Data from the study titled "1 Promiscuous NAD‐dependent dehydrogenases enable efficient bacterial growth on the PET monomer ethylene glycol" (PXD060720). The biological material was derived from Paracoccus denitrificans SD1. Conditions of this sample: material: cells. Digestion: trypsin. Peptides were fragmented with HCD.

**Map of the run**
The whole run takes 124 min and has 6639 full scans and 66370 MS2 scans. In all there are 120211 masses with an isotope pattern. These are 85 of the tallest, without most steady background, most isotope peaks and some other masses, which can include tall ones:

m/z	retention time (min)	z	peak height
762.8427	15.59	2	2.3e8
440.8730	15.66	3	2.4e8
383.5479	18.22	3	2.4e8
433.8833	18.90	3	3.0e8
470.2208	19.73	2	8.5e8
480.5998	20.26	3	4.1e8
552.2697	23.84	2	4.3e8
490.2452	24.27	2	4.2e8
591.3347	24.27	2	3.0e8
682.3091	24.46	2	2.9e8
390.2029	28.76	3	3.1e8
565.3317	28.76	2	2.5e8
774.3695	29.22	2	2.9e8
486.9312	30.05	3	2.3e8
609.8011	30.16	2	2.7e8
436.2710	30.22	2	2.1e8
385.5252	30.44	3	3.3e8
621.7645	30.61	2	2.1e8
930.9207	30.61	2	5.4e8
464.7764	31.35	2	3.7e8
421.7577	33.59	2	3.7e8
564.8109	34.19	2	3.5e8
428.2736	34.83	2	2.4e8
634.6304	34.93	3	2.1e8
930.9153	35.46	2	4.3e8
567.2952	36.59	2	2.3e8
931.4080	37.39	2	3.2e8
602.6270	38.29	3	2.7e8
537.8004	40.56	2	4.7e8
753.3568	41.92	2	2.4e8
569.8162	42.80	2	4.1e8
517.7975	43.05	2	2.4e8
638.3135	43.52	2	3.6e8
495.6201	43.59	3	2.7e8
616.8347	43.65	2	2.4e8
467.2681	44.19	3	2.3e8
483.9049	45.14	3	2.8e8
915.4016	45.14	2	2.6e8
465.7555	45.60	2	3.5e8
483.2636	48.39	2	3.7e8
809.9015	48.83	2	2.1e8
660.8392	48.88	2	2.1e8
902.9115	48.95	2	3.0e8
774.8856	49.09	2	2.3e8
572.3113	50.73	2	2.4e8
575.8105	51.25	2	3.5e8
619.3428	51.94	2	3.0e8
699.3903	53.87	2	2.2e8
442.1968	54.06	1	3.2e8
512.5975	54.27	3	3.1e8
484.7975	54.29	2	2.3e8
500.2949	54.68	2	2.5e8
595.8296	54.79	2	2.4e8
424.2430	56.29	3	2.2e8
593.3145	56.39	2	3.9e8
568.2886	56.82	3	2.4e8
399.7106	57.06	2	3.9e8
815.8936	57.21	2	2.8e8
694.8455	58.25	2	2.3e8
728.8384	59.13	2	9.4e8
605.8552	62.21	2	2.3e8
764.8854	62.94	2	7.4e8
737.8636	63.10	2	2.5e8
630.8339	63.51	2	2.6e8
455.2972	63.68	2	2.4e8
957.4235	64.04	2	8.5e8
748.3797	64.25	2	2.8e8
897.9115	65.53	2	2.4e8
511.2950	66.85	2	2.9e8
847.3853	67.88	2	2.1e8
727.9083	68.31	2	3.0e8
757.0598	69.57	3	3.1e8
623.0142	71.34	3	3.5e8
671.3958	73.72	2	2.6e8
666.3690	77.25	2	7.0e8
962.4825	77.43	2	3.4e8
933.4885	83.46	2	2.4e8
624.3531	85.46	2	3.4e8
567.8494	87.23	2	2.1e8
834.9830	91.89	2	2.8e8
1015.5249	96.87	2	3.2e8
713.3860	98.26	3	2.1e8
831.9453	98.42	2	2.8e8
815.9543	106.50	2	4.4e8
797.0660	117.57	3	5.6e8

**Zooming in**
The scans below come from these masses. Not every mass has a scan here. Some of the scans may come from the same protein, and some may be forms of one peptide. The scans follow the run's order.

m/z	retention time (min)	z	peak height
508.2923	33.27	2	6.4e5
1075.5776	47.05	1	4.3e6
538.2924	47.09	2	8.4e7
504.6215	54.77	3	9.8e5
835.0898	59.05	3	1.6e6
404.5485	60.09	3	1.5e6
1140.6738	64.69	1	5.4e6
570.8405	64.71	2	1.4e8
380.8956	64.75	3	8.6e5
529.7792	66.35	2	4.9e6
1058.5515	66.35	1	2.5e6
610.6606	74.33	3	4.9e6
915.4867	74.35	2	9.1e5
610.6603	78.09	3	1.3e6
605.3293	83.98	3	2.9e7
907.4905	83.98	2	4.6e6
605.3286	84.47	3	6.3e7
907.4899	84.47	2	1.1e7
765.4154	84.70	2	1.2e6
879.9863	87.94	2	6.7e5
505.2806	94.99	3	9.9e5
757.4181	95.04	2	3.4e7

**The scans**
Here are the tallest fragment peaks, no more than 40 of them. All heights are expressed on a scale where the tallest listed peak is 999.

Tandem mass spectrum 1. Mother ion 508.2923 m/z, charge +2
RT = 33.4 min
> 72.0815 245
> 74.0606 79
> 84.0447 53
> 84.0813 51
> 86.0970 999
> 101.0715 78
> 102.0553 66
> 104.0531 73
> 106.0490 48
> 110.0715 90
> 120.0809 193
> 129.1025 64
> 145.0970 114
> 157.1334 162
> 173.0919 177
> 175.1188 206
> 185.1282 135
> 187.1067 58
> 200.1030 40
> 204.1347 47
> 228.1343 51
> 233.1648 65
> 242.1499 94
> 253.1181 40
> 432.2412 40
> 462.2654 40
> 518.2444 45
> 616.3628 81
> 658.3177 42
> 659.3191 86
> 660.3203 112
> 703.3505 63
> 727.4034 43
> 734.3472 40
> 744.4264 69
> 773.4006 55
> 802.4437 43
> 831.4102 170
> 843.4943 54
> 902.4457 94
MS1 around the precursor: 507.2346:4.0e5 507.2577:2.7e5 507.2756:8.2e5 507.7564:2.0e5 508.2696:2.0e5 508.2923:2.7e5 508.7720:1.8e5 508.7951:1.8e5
Fragment assignments:
204.1347: y2+ +GK
432.2412: y4+ +VE
616.3628: y6+ +AI
744.4264: y7+ +Q
843.4943: y8+ +V
173.0919: b2+ +TA
129.1025: y1-H2O+
187.1067: y2-NH3+
727.4034: y7-NH3+
74.0606: a1+
145.0970: a2+
200.1030: internal QA
228.1343: internal VQ
72.0815: imm(V)
84.0447: imm(E-H2O)
84.0813: imm(K-NH3)
86.0970: imm(L/I)
101.0715: imm(Q)
102.0553: imm(E)
Match: TAVQAIVEGK (99%)
Protein: Dihydrodipicolinate synthetase (Pden_4753, A1BBC0)
Likely interfering peptide: IAGAAEAWAR, 2+, precursor 508.27. Ions: y1+ 175.1188, b2+ 185.1282, b3+ 242.1499, y6+ 703.3505, y8+ 831.4102, y9+ 902.4457

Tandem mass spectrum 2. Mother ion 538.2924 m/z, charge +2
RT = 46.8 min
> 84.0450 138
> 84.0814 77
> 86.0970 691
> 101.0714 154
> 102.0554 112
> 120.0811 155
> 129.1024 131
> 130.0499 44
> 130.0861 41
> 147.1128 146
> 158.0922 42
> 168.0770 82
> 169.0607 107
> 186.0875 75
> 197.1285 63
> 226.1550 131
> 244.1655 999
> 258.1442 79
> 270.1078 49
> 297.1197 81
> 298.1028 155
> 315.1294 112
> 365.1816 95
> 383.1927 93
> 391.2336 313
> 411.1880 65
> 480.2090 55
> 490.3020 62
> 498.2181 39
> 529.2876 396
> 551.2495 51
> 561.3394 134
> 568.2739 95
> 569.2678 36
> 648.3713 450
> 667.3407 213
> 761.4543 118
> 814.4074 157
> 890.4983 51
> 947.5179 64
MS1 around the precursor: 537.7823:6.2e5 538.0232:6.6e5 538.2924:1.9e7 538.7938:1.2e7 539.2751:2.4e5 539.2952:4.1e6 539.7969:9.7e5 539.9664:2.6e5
Fragment assignments:
147.1128: y1+ +K
244.1655: y2+ +P
391.2336: y3+ +F
490.3020: y4+ +V
561.3394: y5+ +A
648.3713: y6+ +S
761.4543: y7+ +I
890.4983: y8+ +E
947.5179: y9+ +G
186.0875: b2+ +QG
315.1294: b3+ +E
129.1024: y1-H2O+
130.0861: y1-NH3+
226.1550: y2-H2O+
168.0770: b2-H2O+
169.0607: b2-NH3+
297.1197: b3-H2O+
298.1028: b3-NH3+
411.1880: b4-NH3+
498.2181: b5-NH3+
568.2739: b6-H2O+
667.3407: b7-H2O+
814.4074: b8-H2O+
101.0714: a1+
158.0922: a2+
529.2876: parent-H2O++
258.1442: internal SAV
84.0450: imm(E-H2O)
84.0814: imm(K-NH3)
86.0970: imm(L/I)
102.0554: imm(E)
120.0811: imm(F)
Match: QGEISAVFPK (99%)
Protein: Large ribosomal subunit protein uL24 (rplX, A1B038)

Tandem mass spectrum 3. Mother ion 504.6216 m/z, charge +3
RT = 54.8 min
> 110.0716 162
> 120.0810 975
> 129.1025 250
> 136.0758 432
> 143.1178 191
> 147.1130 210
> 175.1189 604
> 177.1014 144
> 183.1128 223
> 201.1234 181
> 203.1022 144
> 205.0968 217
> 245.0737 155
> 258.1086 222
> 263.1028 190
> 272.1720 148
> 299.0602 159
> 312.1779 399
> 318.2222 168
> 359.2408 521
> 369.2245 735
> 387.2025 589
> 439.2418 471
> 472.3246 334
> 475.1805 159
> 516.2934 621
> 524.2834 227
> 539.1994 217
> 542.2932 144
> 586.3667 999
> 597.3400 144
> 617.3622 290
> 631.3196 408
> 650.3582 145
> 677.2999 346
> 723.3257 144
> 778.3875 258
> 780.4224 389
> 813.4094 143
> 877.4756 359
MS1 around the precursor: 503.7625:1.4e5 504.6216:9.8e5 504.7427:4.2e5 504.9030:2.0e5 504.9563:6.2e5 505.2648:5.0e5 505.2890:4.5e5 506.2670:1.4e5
Fragment assignments:
175.1189: y1+ +R
359.2408: y3+ +AI
472.3246: y4+ +I
586.3667: y5+ +N
542.2932: b5+
813.4094: b8+ +VDG
524.2834: b5-H2O+
312.1779: b6-H2O++
Match: ENKAVVDGINIAIR (90%)
Protein: Large ribosomal subunit protein uL24 (rplX, A1B038)

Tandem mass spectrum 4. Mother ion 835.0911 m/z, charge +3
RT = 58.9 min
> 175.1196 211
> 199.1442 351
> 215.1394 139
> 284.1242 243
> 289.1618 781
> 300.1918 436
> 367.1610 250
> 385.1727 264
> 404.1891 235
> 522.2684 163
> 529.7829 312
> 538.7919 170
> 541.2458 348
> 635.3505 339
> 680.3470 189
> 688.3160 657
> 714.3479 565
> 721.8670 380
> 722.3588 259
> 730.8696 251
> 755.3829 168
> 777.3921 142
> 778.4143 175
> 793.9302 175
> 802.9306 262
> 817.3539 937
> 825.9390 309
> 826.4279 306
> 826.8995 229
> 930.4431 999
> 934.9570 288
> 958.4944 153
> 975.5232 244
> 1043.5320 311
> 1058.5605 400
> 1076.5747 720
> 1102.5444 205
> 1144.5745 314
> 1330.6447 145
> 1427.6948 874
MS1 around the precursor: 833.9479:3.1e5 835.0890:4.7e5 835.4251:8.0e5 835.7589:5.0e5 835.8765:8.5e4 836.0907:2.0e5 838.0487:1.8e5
Fragment assignments: none made
Match: unknown

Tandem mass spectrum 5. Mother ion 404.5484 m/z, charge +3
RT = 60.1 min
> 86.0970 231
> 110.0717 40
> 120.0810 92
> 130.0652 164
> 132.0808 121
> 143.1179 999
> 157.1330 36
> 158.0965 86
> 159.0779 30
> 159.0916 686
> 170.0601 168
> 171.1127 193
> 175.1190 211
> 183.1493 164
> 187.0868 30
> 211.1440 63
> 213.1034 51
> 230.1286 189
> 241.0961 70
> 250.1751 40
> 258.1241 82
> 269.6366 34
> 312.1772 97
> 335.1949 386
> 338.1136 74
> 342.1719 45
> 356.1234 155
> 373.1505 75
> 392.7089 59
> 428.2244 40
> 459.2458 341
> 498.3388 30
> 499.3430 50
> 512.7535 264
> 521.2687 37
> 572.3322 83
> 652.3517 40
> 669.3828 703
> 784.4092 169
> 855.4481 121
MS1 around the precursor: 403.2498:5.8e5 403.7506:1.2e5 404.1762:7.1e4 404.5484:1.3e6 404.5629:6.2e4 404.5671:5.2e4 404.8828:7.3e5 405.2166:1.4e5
Fragment assignments:
175.1190: y1+ +R
312.1772: y2+ +H
459.2458: y3+ +F
230.1286: y3++
572.3322: y4+ +I
669.3828: y5+ +P
335.1949: y5++
784.4092: y6+ +D
392.7089: y6++
855.4481: y7+ +A
521.2687: y8++ +W
171.1127: b2+ +AV
428.2244: b4+ +WA
652.3517: y5-NH3+
512.7535: y8-NH3++
143.1179: a2+
183.1493: internal PI-CO
211.1440: internal PI
258.1241: internal WA
373.1505: internal WAD
86.0970: imm(L/I)
110.0717: imm(H)
120.0810: imm(F)
159.0916: imm(W)
Match: AVWADPIFHR (99%)
Protein: Binding-protein-dependent transport systems inner membrane component (Pden_4068, A1B9E0)

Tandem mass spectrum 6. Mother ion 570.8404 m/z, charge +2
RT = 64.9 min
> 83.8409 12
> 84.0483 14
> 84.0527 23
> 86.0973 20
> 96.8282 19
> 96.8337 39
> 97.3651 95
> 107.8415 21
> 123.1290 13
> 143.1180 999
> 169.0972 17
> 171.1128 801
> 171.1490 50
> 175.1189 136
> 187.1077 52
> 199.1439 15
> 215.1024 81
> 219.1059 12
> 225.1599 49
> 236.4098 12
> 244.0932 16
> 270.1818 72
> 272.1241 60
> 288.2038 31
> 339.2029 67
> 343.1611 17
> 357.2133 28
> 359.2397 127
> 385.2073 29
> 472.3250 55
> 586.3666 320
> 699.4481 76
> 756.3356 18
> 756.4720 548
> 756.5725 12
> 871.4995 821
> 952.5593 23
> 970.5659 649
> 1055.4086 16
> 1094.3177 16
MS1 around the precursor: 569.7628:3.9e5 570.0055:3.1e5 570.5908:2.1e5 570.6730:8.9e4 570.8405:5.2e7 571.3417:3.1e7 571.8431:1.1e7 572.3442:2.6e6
Against scan 3, the neutral mass is about 371.18 Da lighter. Shared peaks include scan 3's y1+, y3+, y4+ and y5+. Moved by the same mass: scan 3's b5+ to 171.1128 (b2+ here).
Fragment assignments:
175.1189: y1+ +R
288.2038: y2+ +I
359.2397: y3+ +A
472.3250: y4+ +I
586.3666: y5+ +N
699.4481: y6+ +I
756.4720: y7+ +G
871.4995: y8+ +D
970.5659: y9+ +V
171.1128: b2+ +AV
270.1818: b3+ +V
385.2073: b4+ +D
952.5593: y9-H2O+
143.1180: a2+
357.2133: a4+
171.1490: internal VV-CO
187.1077: internal VD-CO
199.1439: internal VV
215.1024: internal VD
272.1241: internal VDG
86.0973: imm(L/I)
Match: AVVDGINIAIR (99%)
Protein: Large ribosomal subunit protein uL24 (rplX, A1B038)

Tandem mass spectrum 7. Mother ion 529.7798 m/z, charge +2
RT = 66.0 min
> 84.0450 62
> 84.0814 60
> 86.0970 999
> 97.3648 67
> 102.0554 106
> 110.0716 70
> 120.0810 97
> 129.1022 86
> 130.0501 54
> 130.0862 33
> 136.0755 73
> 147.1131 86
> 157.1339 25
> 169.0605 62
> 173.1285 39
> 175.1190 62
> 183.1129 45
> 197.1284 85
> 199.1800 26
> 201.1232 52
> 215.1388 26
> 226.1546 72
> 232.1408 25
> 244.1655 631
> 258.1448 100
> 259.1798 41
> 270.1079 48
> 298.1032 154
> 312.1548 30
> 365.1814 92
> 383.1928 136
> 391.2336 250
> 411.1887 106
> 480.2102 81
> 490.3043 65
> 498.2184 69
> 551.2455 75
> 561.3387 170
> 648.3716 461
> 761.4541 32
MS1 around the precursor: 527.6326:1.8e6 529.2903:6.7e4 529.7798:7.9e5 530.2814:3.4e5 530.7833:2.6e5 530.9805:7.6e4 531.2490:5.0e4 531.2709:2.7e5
Relative to scan 2, this peptide measures about 17.03 Da lighter. Shared peaks include that scan's y1+, y2+, y3+, y4+, y5+, y6+ and y7+. Moved by the same mass: scan 2's b2+ to 169.0605, b3+ to 298.1032.
Fragment assignments:
147.1131: y1+ +K
244.1655: y2+ +P
391.2336: y3+ +F
490.3043: y4+ +V
561.3387: y5+ +A
648.3716: y6+ +S
761.4541: y7+ +I
169.0605: b2+ +(pyro)-QG
298.1032: b3+ +E
411.1887: b4+ +I
498.2184: b5+ +S
129.1022: y1-H2O+
130.0862: y1-NH3+
226.1546: y2-H2O+
480.2102: b5-H2O+
551.2455: b6-H2O+
84.0450: a1+
270.1079: a3+
383.1928: a4+
173.1285: internal IS-CO
183.1129: internal IS-H2O
201.1232: internal IS
258.1448: internal SAV
84.0814: imm(K-NH3)
86.0970: imm(L/I)
102.0554: imm(E)
120.0810: imm(F)
Match: (pyro)-QGEISAVFPK (99%)
Protein: Large ribosomal subunit protein uL24 (rplX, A1B038)

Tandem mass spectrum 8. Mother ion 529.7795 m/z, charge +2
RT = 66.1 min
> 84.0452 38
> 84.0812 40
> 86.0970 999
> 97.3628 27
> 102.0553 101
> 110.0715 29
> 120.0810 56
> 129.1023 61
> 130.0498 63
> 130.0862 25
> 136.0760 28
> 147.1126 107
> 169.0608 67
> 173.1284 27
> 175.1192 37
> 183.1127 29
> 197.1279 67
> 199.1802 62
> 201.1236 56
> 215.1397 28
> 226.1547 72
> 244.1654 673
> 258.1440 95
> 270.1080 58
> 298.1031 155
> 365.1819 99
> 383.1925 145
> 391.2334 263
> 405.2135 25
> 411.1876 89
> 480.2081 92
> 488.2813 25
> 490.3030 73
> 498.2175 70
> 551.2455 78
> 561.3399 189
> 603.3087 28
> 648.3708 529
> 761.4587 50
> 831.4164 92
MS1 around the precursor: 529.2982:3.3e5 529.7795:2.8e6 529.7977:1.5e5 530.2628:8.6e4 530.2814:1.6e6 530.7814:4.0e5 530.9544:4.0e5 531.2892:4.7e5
Same precursor as scan 7 and at about the same time. The peaks in common include that scan's b5+, y1+, y2+, y3+, y4+, y5+, y6+ and y7+.
Fragment assignments:
147.1126: y1+ +K
244.1654: y2+ +P
391.2334: y3+ +F
490.3030: y4+ +V
561.3399: y5+ +A
648.3708: y6+ +S
761.4587: y7+ +I
169.0608: b2+ +(pyro)-QG
298.1031: b3+ +E
411.1876: b4+ +I
498.2175: b5+ +S
129.1023: y1-H2O+
130.0862: y1-NH3+
226.1547: y2-H2O+
480.2081: b5-H2O+
551.2455: b6-H2O+
84.0452: a1+
270.1080: a3+
383.1925: a4+
173.1284: internal IS-CO
183.1127: internal IS-H2O
201.1236: internal IS
258.1440: internal SAV
405.2135: internal SAVF
84.0812: imm(K-NH3)
86.0970: imm(L/I)
102.0553: imm(E)
120.0810: imm(F)
Match: (pyro)-QGEISAVFPK (99%)
Protein: Large ribosomal subunit protein uL24 (rplX, A1B038)

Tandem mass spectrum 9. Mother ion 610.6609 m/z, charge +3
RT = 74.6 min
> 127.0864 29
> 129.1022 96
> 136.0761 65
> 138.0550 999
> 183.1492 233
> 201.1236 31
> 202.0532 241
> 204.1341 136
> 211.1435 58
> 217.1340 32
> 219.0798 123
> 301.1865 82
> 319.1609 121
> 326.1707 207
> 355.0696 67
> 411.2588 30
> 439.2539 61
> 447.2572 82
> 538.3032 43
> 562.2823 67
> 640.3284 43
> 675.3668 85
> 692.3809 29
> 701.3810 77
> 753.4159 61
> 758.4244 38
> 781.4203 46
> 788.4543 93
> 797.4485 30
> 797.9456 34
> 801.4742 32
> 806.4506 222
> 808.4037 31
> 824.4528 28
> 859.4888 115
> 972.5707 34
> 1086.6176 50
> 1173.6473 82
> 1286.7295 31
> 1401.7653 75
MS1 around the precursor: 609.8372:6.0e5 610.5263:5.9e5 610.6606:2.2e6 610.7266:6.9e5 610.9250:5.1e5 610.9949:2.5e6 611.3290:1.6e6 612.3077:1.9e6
Fragment assignments:
204.1341: y2+ +GK
319.1609: y3+ +N(deam)
447.2572: y4+ +K
562.2823: y5+ +D
675.3668: y6+ +L
788.4543: y7+ +L
859.4888: y8+ +A
972.5707: y9+ +L
1086.6176: y10+ +N
1173.6473: y11+ +S
1286.7295: y12+ +L
1401.7653: y13+ +D
701.3810: y13++
806.4506: y15++ +PI
219.0798: b2+ +AM(ox)
129.1022: y1-H2O+
692.3809: y13-H2O++
797.4485: y15-H2O++
326.1707: internal PID
439.2539: internal PIDL
640.3284: internal PIDLSN
797.9456: y15-H2O++ M+1
Match: AM(ox)PIDLSNLALLDKN(deam)GK (99%)
Protein: Large ribosomal subunit protein uL24 (rplX, A1B038)

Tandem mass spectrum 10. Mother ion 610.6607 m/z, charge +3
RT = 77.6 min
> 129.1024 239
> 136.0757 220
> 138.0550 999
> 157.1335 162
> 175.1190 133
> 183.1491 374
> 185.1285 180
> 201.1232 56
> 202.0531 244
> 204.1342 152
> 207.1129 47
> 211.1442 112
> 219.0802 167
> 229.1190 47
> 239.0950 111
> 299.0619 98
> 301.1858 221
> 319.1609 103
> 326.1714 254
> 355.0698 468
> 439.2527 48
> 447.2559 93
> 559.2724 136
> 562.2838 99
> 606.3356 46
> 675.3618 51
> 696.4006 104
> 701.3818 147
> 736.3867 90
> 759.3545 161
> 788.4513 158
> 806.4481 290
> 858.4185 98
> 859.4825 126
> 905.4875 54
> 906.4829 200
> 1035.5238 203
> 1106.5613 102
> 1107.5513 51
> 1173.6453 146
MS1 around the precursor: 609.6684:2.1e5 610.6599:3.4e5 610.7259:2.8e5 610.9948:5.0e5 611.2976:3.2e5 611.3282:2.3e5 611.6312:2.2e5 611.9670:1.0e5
Same precursor as scan 9, but 3 min later. The peaks in common include scan 9's y4+, y5+, y6+, y7+, y8+, y11+, y13++ and y15++.
Fragment assignments:
204.1342: y2+ +GK
319.1609: y3+ +N(deam)
447.2559: y4+ +K
562.2838: y5+ +D
675.3618: y6+ +L
788.4513: y7+ +L
859.4825: y8+ +A
1173.6453: y11+ +SNL
701.3818: y13++ +DL
806.4481: y15++ +PI
219.0802: b2+ +AM(ox)
129.1024: y1-H2O+
326.1714: internal PID
439.2527: internal PIDL
Match: AM(ox)PIDLSNLALLDKN(deam)GK (99%)
Protein: Large ribosomal subunit protein uL24 (rplX, A1B038)

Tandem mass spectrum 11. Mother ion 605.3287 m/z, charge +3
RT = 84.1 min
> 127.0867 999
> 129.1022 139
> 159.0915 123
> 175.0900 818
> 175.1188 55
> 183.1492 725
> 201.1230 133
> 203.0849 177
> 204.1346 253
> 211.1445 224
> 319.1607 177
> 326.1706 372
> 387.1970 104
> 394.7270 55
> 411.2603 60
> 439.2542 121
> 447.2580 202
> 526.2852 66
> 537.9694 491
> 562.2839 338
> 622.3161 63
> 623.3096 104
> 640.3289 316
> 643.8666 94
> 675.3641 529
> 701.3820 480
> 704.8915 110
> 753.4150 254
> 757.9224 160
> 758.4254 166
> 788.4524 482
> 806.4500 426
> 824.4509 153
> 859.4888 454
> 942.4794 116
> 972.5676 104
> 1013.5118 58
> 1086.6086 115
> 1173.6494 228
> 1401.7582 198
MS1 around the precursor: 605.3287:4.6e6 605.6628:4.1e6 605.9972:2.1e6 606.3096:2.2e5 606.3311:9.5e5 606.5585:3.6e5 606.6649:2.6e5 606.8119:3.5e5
Against scan 10, the neutral mass is about 16.00 Da lighter. Shared peaks include that scan's y4+, y5+, y6+, y7+, y8+, y11+, y13++ and y15++. Shifted by that mass: that scan's b2+ to 203.0849.
Fragment assignments:
204.1346: y2+ +GK
319.1607: y3+ +N(deam)
447.2580: y4+ +K
562.2839: y5+ +D
675.3641: y6+ +L
788.4524: y7+ +L
394.7270: y7++
859.4888: y8+ +A
972.5676: y9+ +L
1086.6086: y10+ +N
1173.6494: y11+ +S
643.8666: y12++ +L
1401.7582: y13+ +D
701.3820: y13++
757.9224: y14++ +I
806.4500: y15++ +P
537.9694: y15+++
203.0849: b2+ +AM
129.1022: y1-H2O+
175.0900: a2+
183.1492: internal PI-CO
201.1230: internal LS
211.1445: internal PI
326.1706: internal PID
439.2542: internal PIDL
526.2852: internal PIDLS
640.3289: internal PIDLSN
758.4254: y14++ M+1
Match: AMPIDLSNLALLDKN(deam)GK (99%)
Protein: Large ribosomal subunit protein uL24 (rplX, A1B038)

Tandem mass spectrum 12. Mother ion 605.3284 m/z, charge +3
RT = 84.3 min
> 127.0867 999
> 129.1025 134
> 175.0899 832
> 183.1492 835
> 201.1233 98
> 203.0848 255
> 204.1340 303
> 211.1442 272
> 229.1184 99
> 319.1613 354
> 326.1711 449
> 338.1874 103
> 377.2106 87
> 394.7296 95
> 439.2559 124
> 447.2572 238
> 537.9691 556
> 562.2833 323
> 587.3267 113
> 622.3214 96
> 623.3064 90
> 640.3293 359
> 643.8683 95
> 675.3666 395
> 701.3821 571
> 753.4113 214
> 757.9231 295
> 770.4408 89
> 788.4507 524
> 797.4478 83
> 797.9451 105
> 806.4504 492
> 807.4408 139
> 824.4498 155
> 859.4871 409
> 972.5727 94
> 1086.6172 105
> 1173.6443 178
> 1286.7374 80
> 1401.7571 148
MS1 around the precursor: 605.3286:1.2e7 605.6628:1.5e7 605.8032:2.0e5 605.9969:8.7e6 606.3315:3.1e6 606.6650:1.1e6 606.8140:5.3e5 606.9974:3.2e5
The same precursor as scan 11 and at about the same time. Shared peaks include that scan's y10+, y11+, y12++, y13+, y13++, y14++, y15++ and y15+++.
Fragment assignments:
204.1340: y2+ +GK
319.1613: y3+ +N(deam)
447.2572: y4+ +K
562.2833: y5+ +D
675.3666: y6+ +L
338.1874: y6++
788.4507: y7+ +L
394.7296: y7++
859.4871: y8+ +A
972.5727: y9+ +L
1086.6172: y10+ +N
1173.6443: y11+ +S
587.3267: y11++
1286.7374: y12+ +L
643.8683: y12++
1401.7571: y13+ +D
701.3821: y13++
757.9231: y14++ +I
806.4504: y15++ +P
537.9691: y15+++
203.0848: b2+ +AM
129.1025: y1-H2O+
770.4408: y7-H2O+
797.4478: y15-H2O++
797.9451: y15-NH3++
175.0899: a2+
183.1492: internal PI-CO
201.1233: internal LS
211.1442: internal PI
229.1184: internal ID
326.1711: internal PID
439.2559: internal PIDL
640.3293: internal PIDLSN
Match: AMPIDLSNLALLDKN(deam)GK (99%)
Protein: Large ribosomal subunit protein uL24 (rplX, A1B038)

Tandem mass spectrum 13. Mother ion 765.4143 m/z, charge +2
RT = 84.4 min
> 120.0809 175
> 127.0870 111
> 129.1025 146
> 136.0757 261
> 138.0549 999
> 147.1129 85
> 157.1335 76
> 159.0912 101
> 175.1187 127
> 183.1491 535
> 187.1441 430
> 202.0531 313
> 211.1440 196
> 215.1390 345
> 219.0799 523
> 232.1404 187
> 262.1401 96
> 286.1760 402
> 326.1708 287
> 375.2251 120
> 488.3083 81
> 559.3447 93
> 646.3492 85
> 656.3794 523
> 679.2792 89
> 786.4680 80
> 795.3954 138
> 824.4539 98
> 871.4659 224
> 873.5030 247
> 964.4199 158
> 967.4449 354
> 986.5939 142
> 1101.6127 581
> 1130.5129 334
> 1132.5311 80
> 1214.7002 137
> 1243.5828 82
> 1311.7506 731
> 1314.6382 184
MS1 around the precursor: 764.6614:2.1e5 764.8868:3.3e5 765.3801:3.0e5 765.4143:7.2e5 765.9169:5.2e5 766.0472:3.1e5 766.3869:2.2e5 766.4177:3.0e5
Relative to scan 10, the neutral mass is about 300.15 Da lighter. Shared peaks include scan 10's b2+. Moved by the same mass: that scan's y4+ to 147.1129 (y1+ here), y5+ to 262.1401 (y2+ here), y6+ to 375.2251 (y3+ here), y7+ to 488.3083 (y4+ here), y8+ to 559.3447 (y5+ here).
Fragment assignments:
147.1129: y1+ +K
262.1401: y2+ +D
375.2251: y3+ +L
488.3083: y4+ +L
559.3447: y5+ +A
786.4680: y7+ +NL
873.5030: y8+ +S
986.5939: y9+ +L
1101.6127: y10+ +D
1214.7002: y11+ +I
1311.7506: y12+ +P
656.3794: y12++
219.0799: b2+ +AM(ox)
129.1025: y1-H2O+
326.1708: internal PID
Match: AM(ox)PIDLSNLALLDK (99%)
Protein: Large ribosomal subunit protein uL24 (rplX, A1B038)
Likely interfering peptide: TIALYGDYTLADGR, 2+, precursor 764.88. Ions: y1+ 175.1187, b2+ 215.1390, y2+ 232.1404, b3+ 286.1760, y7+ 795.3954, y9+ 967.4449, y10+ 1130.5129, y12+ 1314.6382

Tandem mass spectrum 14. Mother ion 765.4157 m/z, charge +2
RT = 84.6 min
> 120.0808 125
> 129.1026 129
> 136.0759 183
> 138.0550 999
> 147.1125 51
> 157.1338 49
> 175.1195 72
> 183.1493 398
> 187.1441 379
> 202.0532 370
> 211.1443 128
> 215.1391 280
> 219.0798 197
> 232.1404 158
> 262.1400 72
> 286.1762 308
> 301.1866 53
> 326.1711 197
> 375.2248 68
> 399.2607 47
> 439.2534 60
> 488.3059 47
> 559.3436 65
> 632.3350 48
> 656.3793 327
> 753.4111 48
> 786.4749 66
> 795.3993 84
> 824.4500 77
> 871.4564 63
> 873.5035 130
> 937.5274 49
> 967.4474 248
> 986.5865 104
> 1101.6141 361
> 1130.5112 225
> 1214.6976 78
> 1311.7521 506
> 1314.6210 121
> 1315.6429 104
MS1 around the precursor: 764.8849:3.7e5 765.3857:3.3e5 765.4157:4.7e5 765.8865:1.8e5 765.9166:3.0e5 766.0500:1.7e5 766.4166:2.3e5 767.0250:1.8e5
Same precursor as scan 13 and at about the same time. Shared peaks include that scan's y5+, y7+, y8+, y9+, y10+, y11+, y12+ and y12++.
Fragment assignments:
147.1125: y1+ +K
262.1400: y2+ +D
375.2248: y3+ +L
488.3059: y4+ +L
559.3436: y5+ +A
786.4749: y7+ +NL
873.5035: y8+ +S
986.5865: y9+ +L
1101.6141: y10+ +D
1214.6976: y11+ +I
1311.7521: y12+ +P
656.3793: y12++
219.0798: b2+ +AM(ox)
129.1026: y1-H2O+
326.1711: internal PID
439.2534: internal PIDL
Match: AM(ox)PIDLSNLALLDK (99%)
Protein: Large ribosomal subunit protein uL24 (rplX, A1B038)
Likely interfering peptide: TIALYGDYTLADGR, 2+, precursor 764.88. Ions: y1+ 175.1195, b2+ 215.1391, y2+ 232.1404, b3+ 286.1762, b4+ 399.2607, y6+ 632.3350, y7+ 795.3993, y9+ 967.4474, y10+ 1130.5112

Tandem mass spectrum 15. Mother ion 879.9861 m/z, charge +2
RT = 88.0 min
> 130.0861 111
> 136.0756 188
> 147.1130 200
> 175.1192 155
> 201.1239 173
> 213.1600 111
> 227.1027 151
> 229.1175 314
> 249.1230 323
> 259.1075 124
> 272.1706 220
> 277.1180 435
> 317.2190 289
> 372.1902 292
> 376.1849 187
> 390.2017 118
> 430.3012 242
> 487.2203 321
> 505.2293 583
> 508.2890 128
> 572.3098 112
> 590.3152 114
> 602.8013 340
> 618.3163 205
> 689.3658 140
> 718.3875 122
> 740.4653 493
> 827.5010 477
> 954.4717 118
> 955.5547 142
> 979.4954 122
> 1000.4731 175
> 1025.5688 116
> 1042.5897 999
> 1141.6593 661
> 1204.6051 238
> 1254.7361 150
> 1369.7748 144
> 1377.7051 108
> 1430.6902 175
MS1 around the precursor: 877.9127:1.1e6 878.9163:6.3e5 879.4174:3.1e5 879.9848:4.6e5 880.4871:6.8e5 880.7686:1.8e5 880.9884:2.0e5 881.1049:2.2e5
Fragment assignments:
147.1130: y1+ +K
317.2190: y3+ +GI
430.3012: y4+ +I
740.4653: y7+ +PNV
827.5010: y8+ +S
955.5547: y9+ +Q
1042.5897: y10+ +S
1141.6593: y11+ +V
1254.7361: y12+ +I
1369.7748: y13+ +D
277.1180: b2+ +EF
390.2017: b3+ +L
505.2293: b4+ +D
618.3163: b5+ +I
130.0861: y1-NH3+
1025.5688: y10-NH3+
259.1075: b2-H2O+
372.1902: b3-H2O+
487.2203: b4-H2O+
249.1230: a2+
590.3152: a5+
201.1239: internal LD-CO
213.1600: internal IV
229.1175: internal LD
376.1849: internal FLD
Match: EFLDIVSQSPNVIGIK (99%)
Protein: Dihydrodipicolinate synthetase (Pden_4753, A1BBC0)

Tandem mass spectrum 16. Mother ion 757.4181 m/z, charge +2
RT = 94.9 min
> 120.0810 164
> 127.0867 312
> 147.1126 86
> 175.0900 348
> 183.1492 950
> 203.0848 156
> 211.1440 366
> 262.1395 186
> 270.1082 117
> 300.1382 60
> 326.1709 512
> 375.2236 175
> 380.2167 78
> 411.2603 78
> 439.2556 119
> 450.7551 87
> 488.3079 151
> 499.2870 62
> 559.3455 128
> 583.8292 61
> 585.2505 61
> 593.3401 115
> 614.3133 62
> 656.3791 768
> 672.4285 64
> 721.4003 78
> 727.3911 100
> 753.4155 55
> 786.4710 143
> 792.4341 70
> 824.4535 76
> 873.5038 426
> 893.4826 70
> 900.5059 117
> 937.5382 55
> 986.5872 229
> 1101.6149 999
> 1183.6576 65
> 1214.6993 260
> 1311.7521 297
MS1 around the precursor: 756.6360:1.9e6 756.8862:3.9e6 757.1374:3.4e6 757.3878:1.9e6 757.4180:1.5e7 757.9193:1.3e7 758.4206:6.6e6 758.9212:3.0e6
Compared with scan 13, this peptide measures about 15.99 Da lighter. Shared peaks include that scan's y5+, y7+, y8+, y9+, y10+, y11+, y12+ and y12++. Shifted by that mass: that scan's b2+ to 203.0848.
Fragment assignments:
147.1126: y1+ +K
262.1395: y2+ +D
375.2236: y3+ +L
488.3079: y4+ +L
559.3455: y5+ +A
672.4285: y6+ +L
786.4710: y7+ +N
873.5038: y8+ +S
986.5872: y9+ +L
1101.6149: y10+ +D
1214.6993: y11+ +I
1311.7521: y12+ +P
656.3791: y12++
203.0848: b2+ +AM
300.1382: b3+ +P
175.0900: a2+
183.1492: internal PI-CO
211.1440: internal PI
326.1709: internal PID
439.2556: internal PIDL
Match: AMPIDLSNLALLDK (99%)
Protein: Large ribosomal subunit protein uL24 (rplX, A1B038)
Likely interfering peptide: EGRPHPIIPSVPGDISDFSETAQGFLTR, 4+, precursor 756.64. Ions: y5+ 593.3401, y6+ 721.4003, y7+ 792.4341, y8+ 893.4826, b8+ 900.5059, b11+ 1183.6576

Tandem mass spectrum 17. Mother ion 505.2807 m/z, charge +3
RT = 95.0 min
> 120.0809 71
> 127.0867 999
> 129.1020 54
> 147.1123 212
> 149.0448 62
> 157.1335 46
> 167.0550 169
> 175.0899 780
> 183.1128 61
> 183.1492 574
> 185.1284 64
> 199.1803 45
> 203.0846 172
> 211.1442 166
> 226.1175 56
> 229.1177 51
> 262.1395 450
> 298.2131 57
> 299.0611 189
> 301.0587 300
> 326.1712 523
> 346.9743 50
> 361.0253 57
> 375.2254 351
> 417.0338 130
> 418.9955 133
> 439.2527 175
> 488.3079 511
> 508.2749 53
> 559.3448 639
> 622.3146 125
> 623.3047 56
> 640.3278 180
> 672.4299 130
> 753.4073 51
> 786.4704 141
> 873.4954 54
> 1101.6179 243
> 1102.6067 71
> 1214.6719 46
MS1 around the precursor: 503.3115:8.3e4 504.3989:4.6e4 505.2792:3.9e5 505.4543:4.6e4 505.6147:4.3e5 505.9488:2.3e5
Same neutral mass as scan 16, at another charge and at about the same time. Shared peaks include scan 16's y2+, y3+, y4+, y5+, y6+, y7+, y8+ and y10+.
Fragment assignments:
147.1123: y1+ +K
262.1395: y2+ +D
375.2254: y3+ +L
488.3079: y4+ +L
559.3448: y5+ +A
672.4299: y6+ +L
786.4704: y7+ +N
873.4954: y8+ +S
1101.6179: y10+ +DL
203.0846: b2+ +AM
129.1020: y1-H2O+
175.0899: a2+
157.1335: internal LA-CO
183.1492: internal PI-CO
185.1284: internal LA
211.1442: internal PI
229.1177: internal ID
298.2131: internal LAL
326.1712: internal PID
439.2527: internal PIDL
640.3278: internal PIDLSN
Match: AMPIDLSNLALLDK (99%)
Protein: Large ribosomal subunit protein uL24 (rplX, A1B038)

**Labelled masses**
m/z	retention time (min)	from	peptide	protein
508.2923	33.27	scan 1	TAVQAIVEGK	Dihydrodipicolinate synthetase (A1BBC0)
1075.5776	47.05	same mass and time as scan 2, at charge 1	QGEISAVFPK	rplX
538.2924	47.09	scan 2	QGEISAVFPK	rplX
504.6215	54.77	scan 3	ENKAVVDGINIAIR	rplX
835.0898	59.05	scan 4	unknown	-
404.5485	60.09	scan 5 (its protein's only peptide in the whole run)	AVWADPIFHR	Binding-protein-dependent transport systems inner membrane component (A1B9E0) (rests on one peptide)
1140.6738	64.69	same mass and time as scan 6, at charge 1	AVVDGINIAIR	rplX
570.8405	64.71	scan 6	AVVDGINIAIR	rplX
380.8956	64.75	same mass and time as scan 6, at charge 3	AVVDGINIAIR	rplX
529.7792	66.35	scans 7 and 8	(pyro)-QGEISAVFPK	rplX
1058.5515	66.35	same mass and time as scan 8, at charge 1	(pyro)-QGEISAVFPK	rplX
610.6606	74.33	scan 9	AM(ox)PIDLSNLALLDKN(deam)GK	rplX
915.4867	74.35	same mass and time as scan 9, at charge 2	AM(ox)PIDLSNLALLDKN(deam)GK	rplX
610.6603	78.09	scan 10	AM(ox)PIDLSNLALLDKN(deam)GK	rplX
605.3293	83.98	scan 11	AMPIDLSNLALLDKN(deam)GK	rplX
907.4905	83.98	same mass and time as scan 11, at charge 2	AMPIDLSNLALLDKN(deam)GK	rplX
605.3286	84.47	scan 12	AMPIDLSNLALLDKN(deam)GK	rplX
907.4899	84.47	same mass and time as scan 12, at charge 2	AMPIDLSNLALLDKN(deam)GK	rplX
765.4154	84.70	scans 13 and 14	AM(ox)PIDLSNLALLDK	rplX
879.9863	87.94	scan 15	EFLDIVSQSPNVIGIK	Dihydrodipicolinate synthetase (A1BBC0)
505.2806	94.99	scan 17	AMPIDLSNLALLDK	rplX
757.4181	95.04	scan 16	AMPIDLSNLALLDK	rplX

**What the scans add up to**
- Scans 1 and 15: 2 peptides of Dihydrodipicolinate synthetase (Pden_4753, A1BBC0). These scans cover residues 151-166 and 296-305 of its 305 residues.
- Scans 2, 3, 6, 7, 8, 9, 10, 11, 12, 13, 14, 16 and 17: 5 peptides of Large ribosomal subunit protein uL24 (rplX, A1B038). These scans cover residues 22-45 and 61-77 of its 101 residues.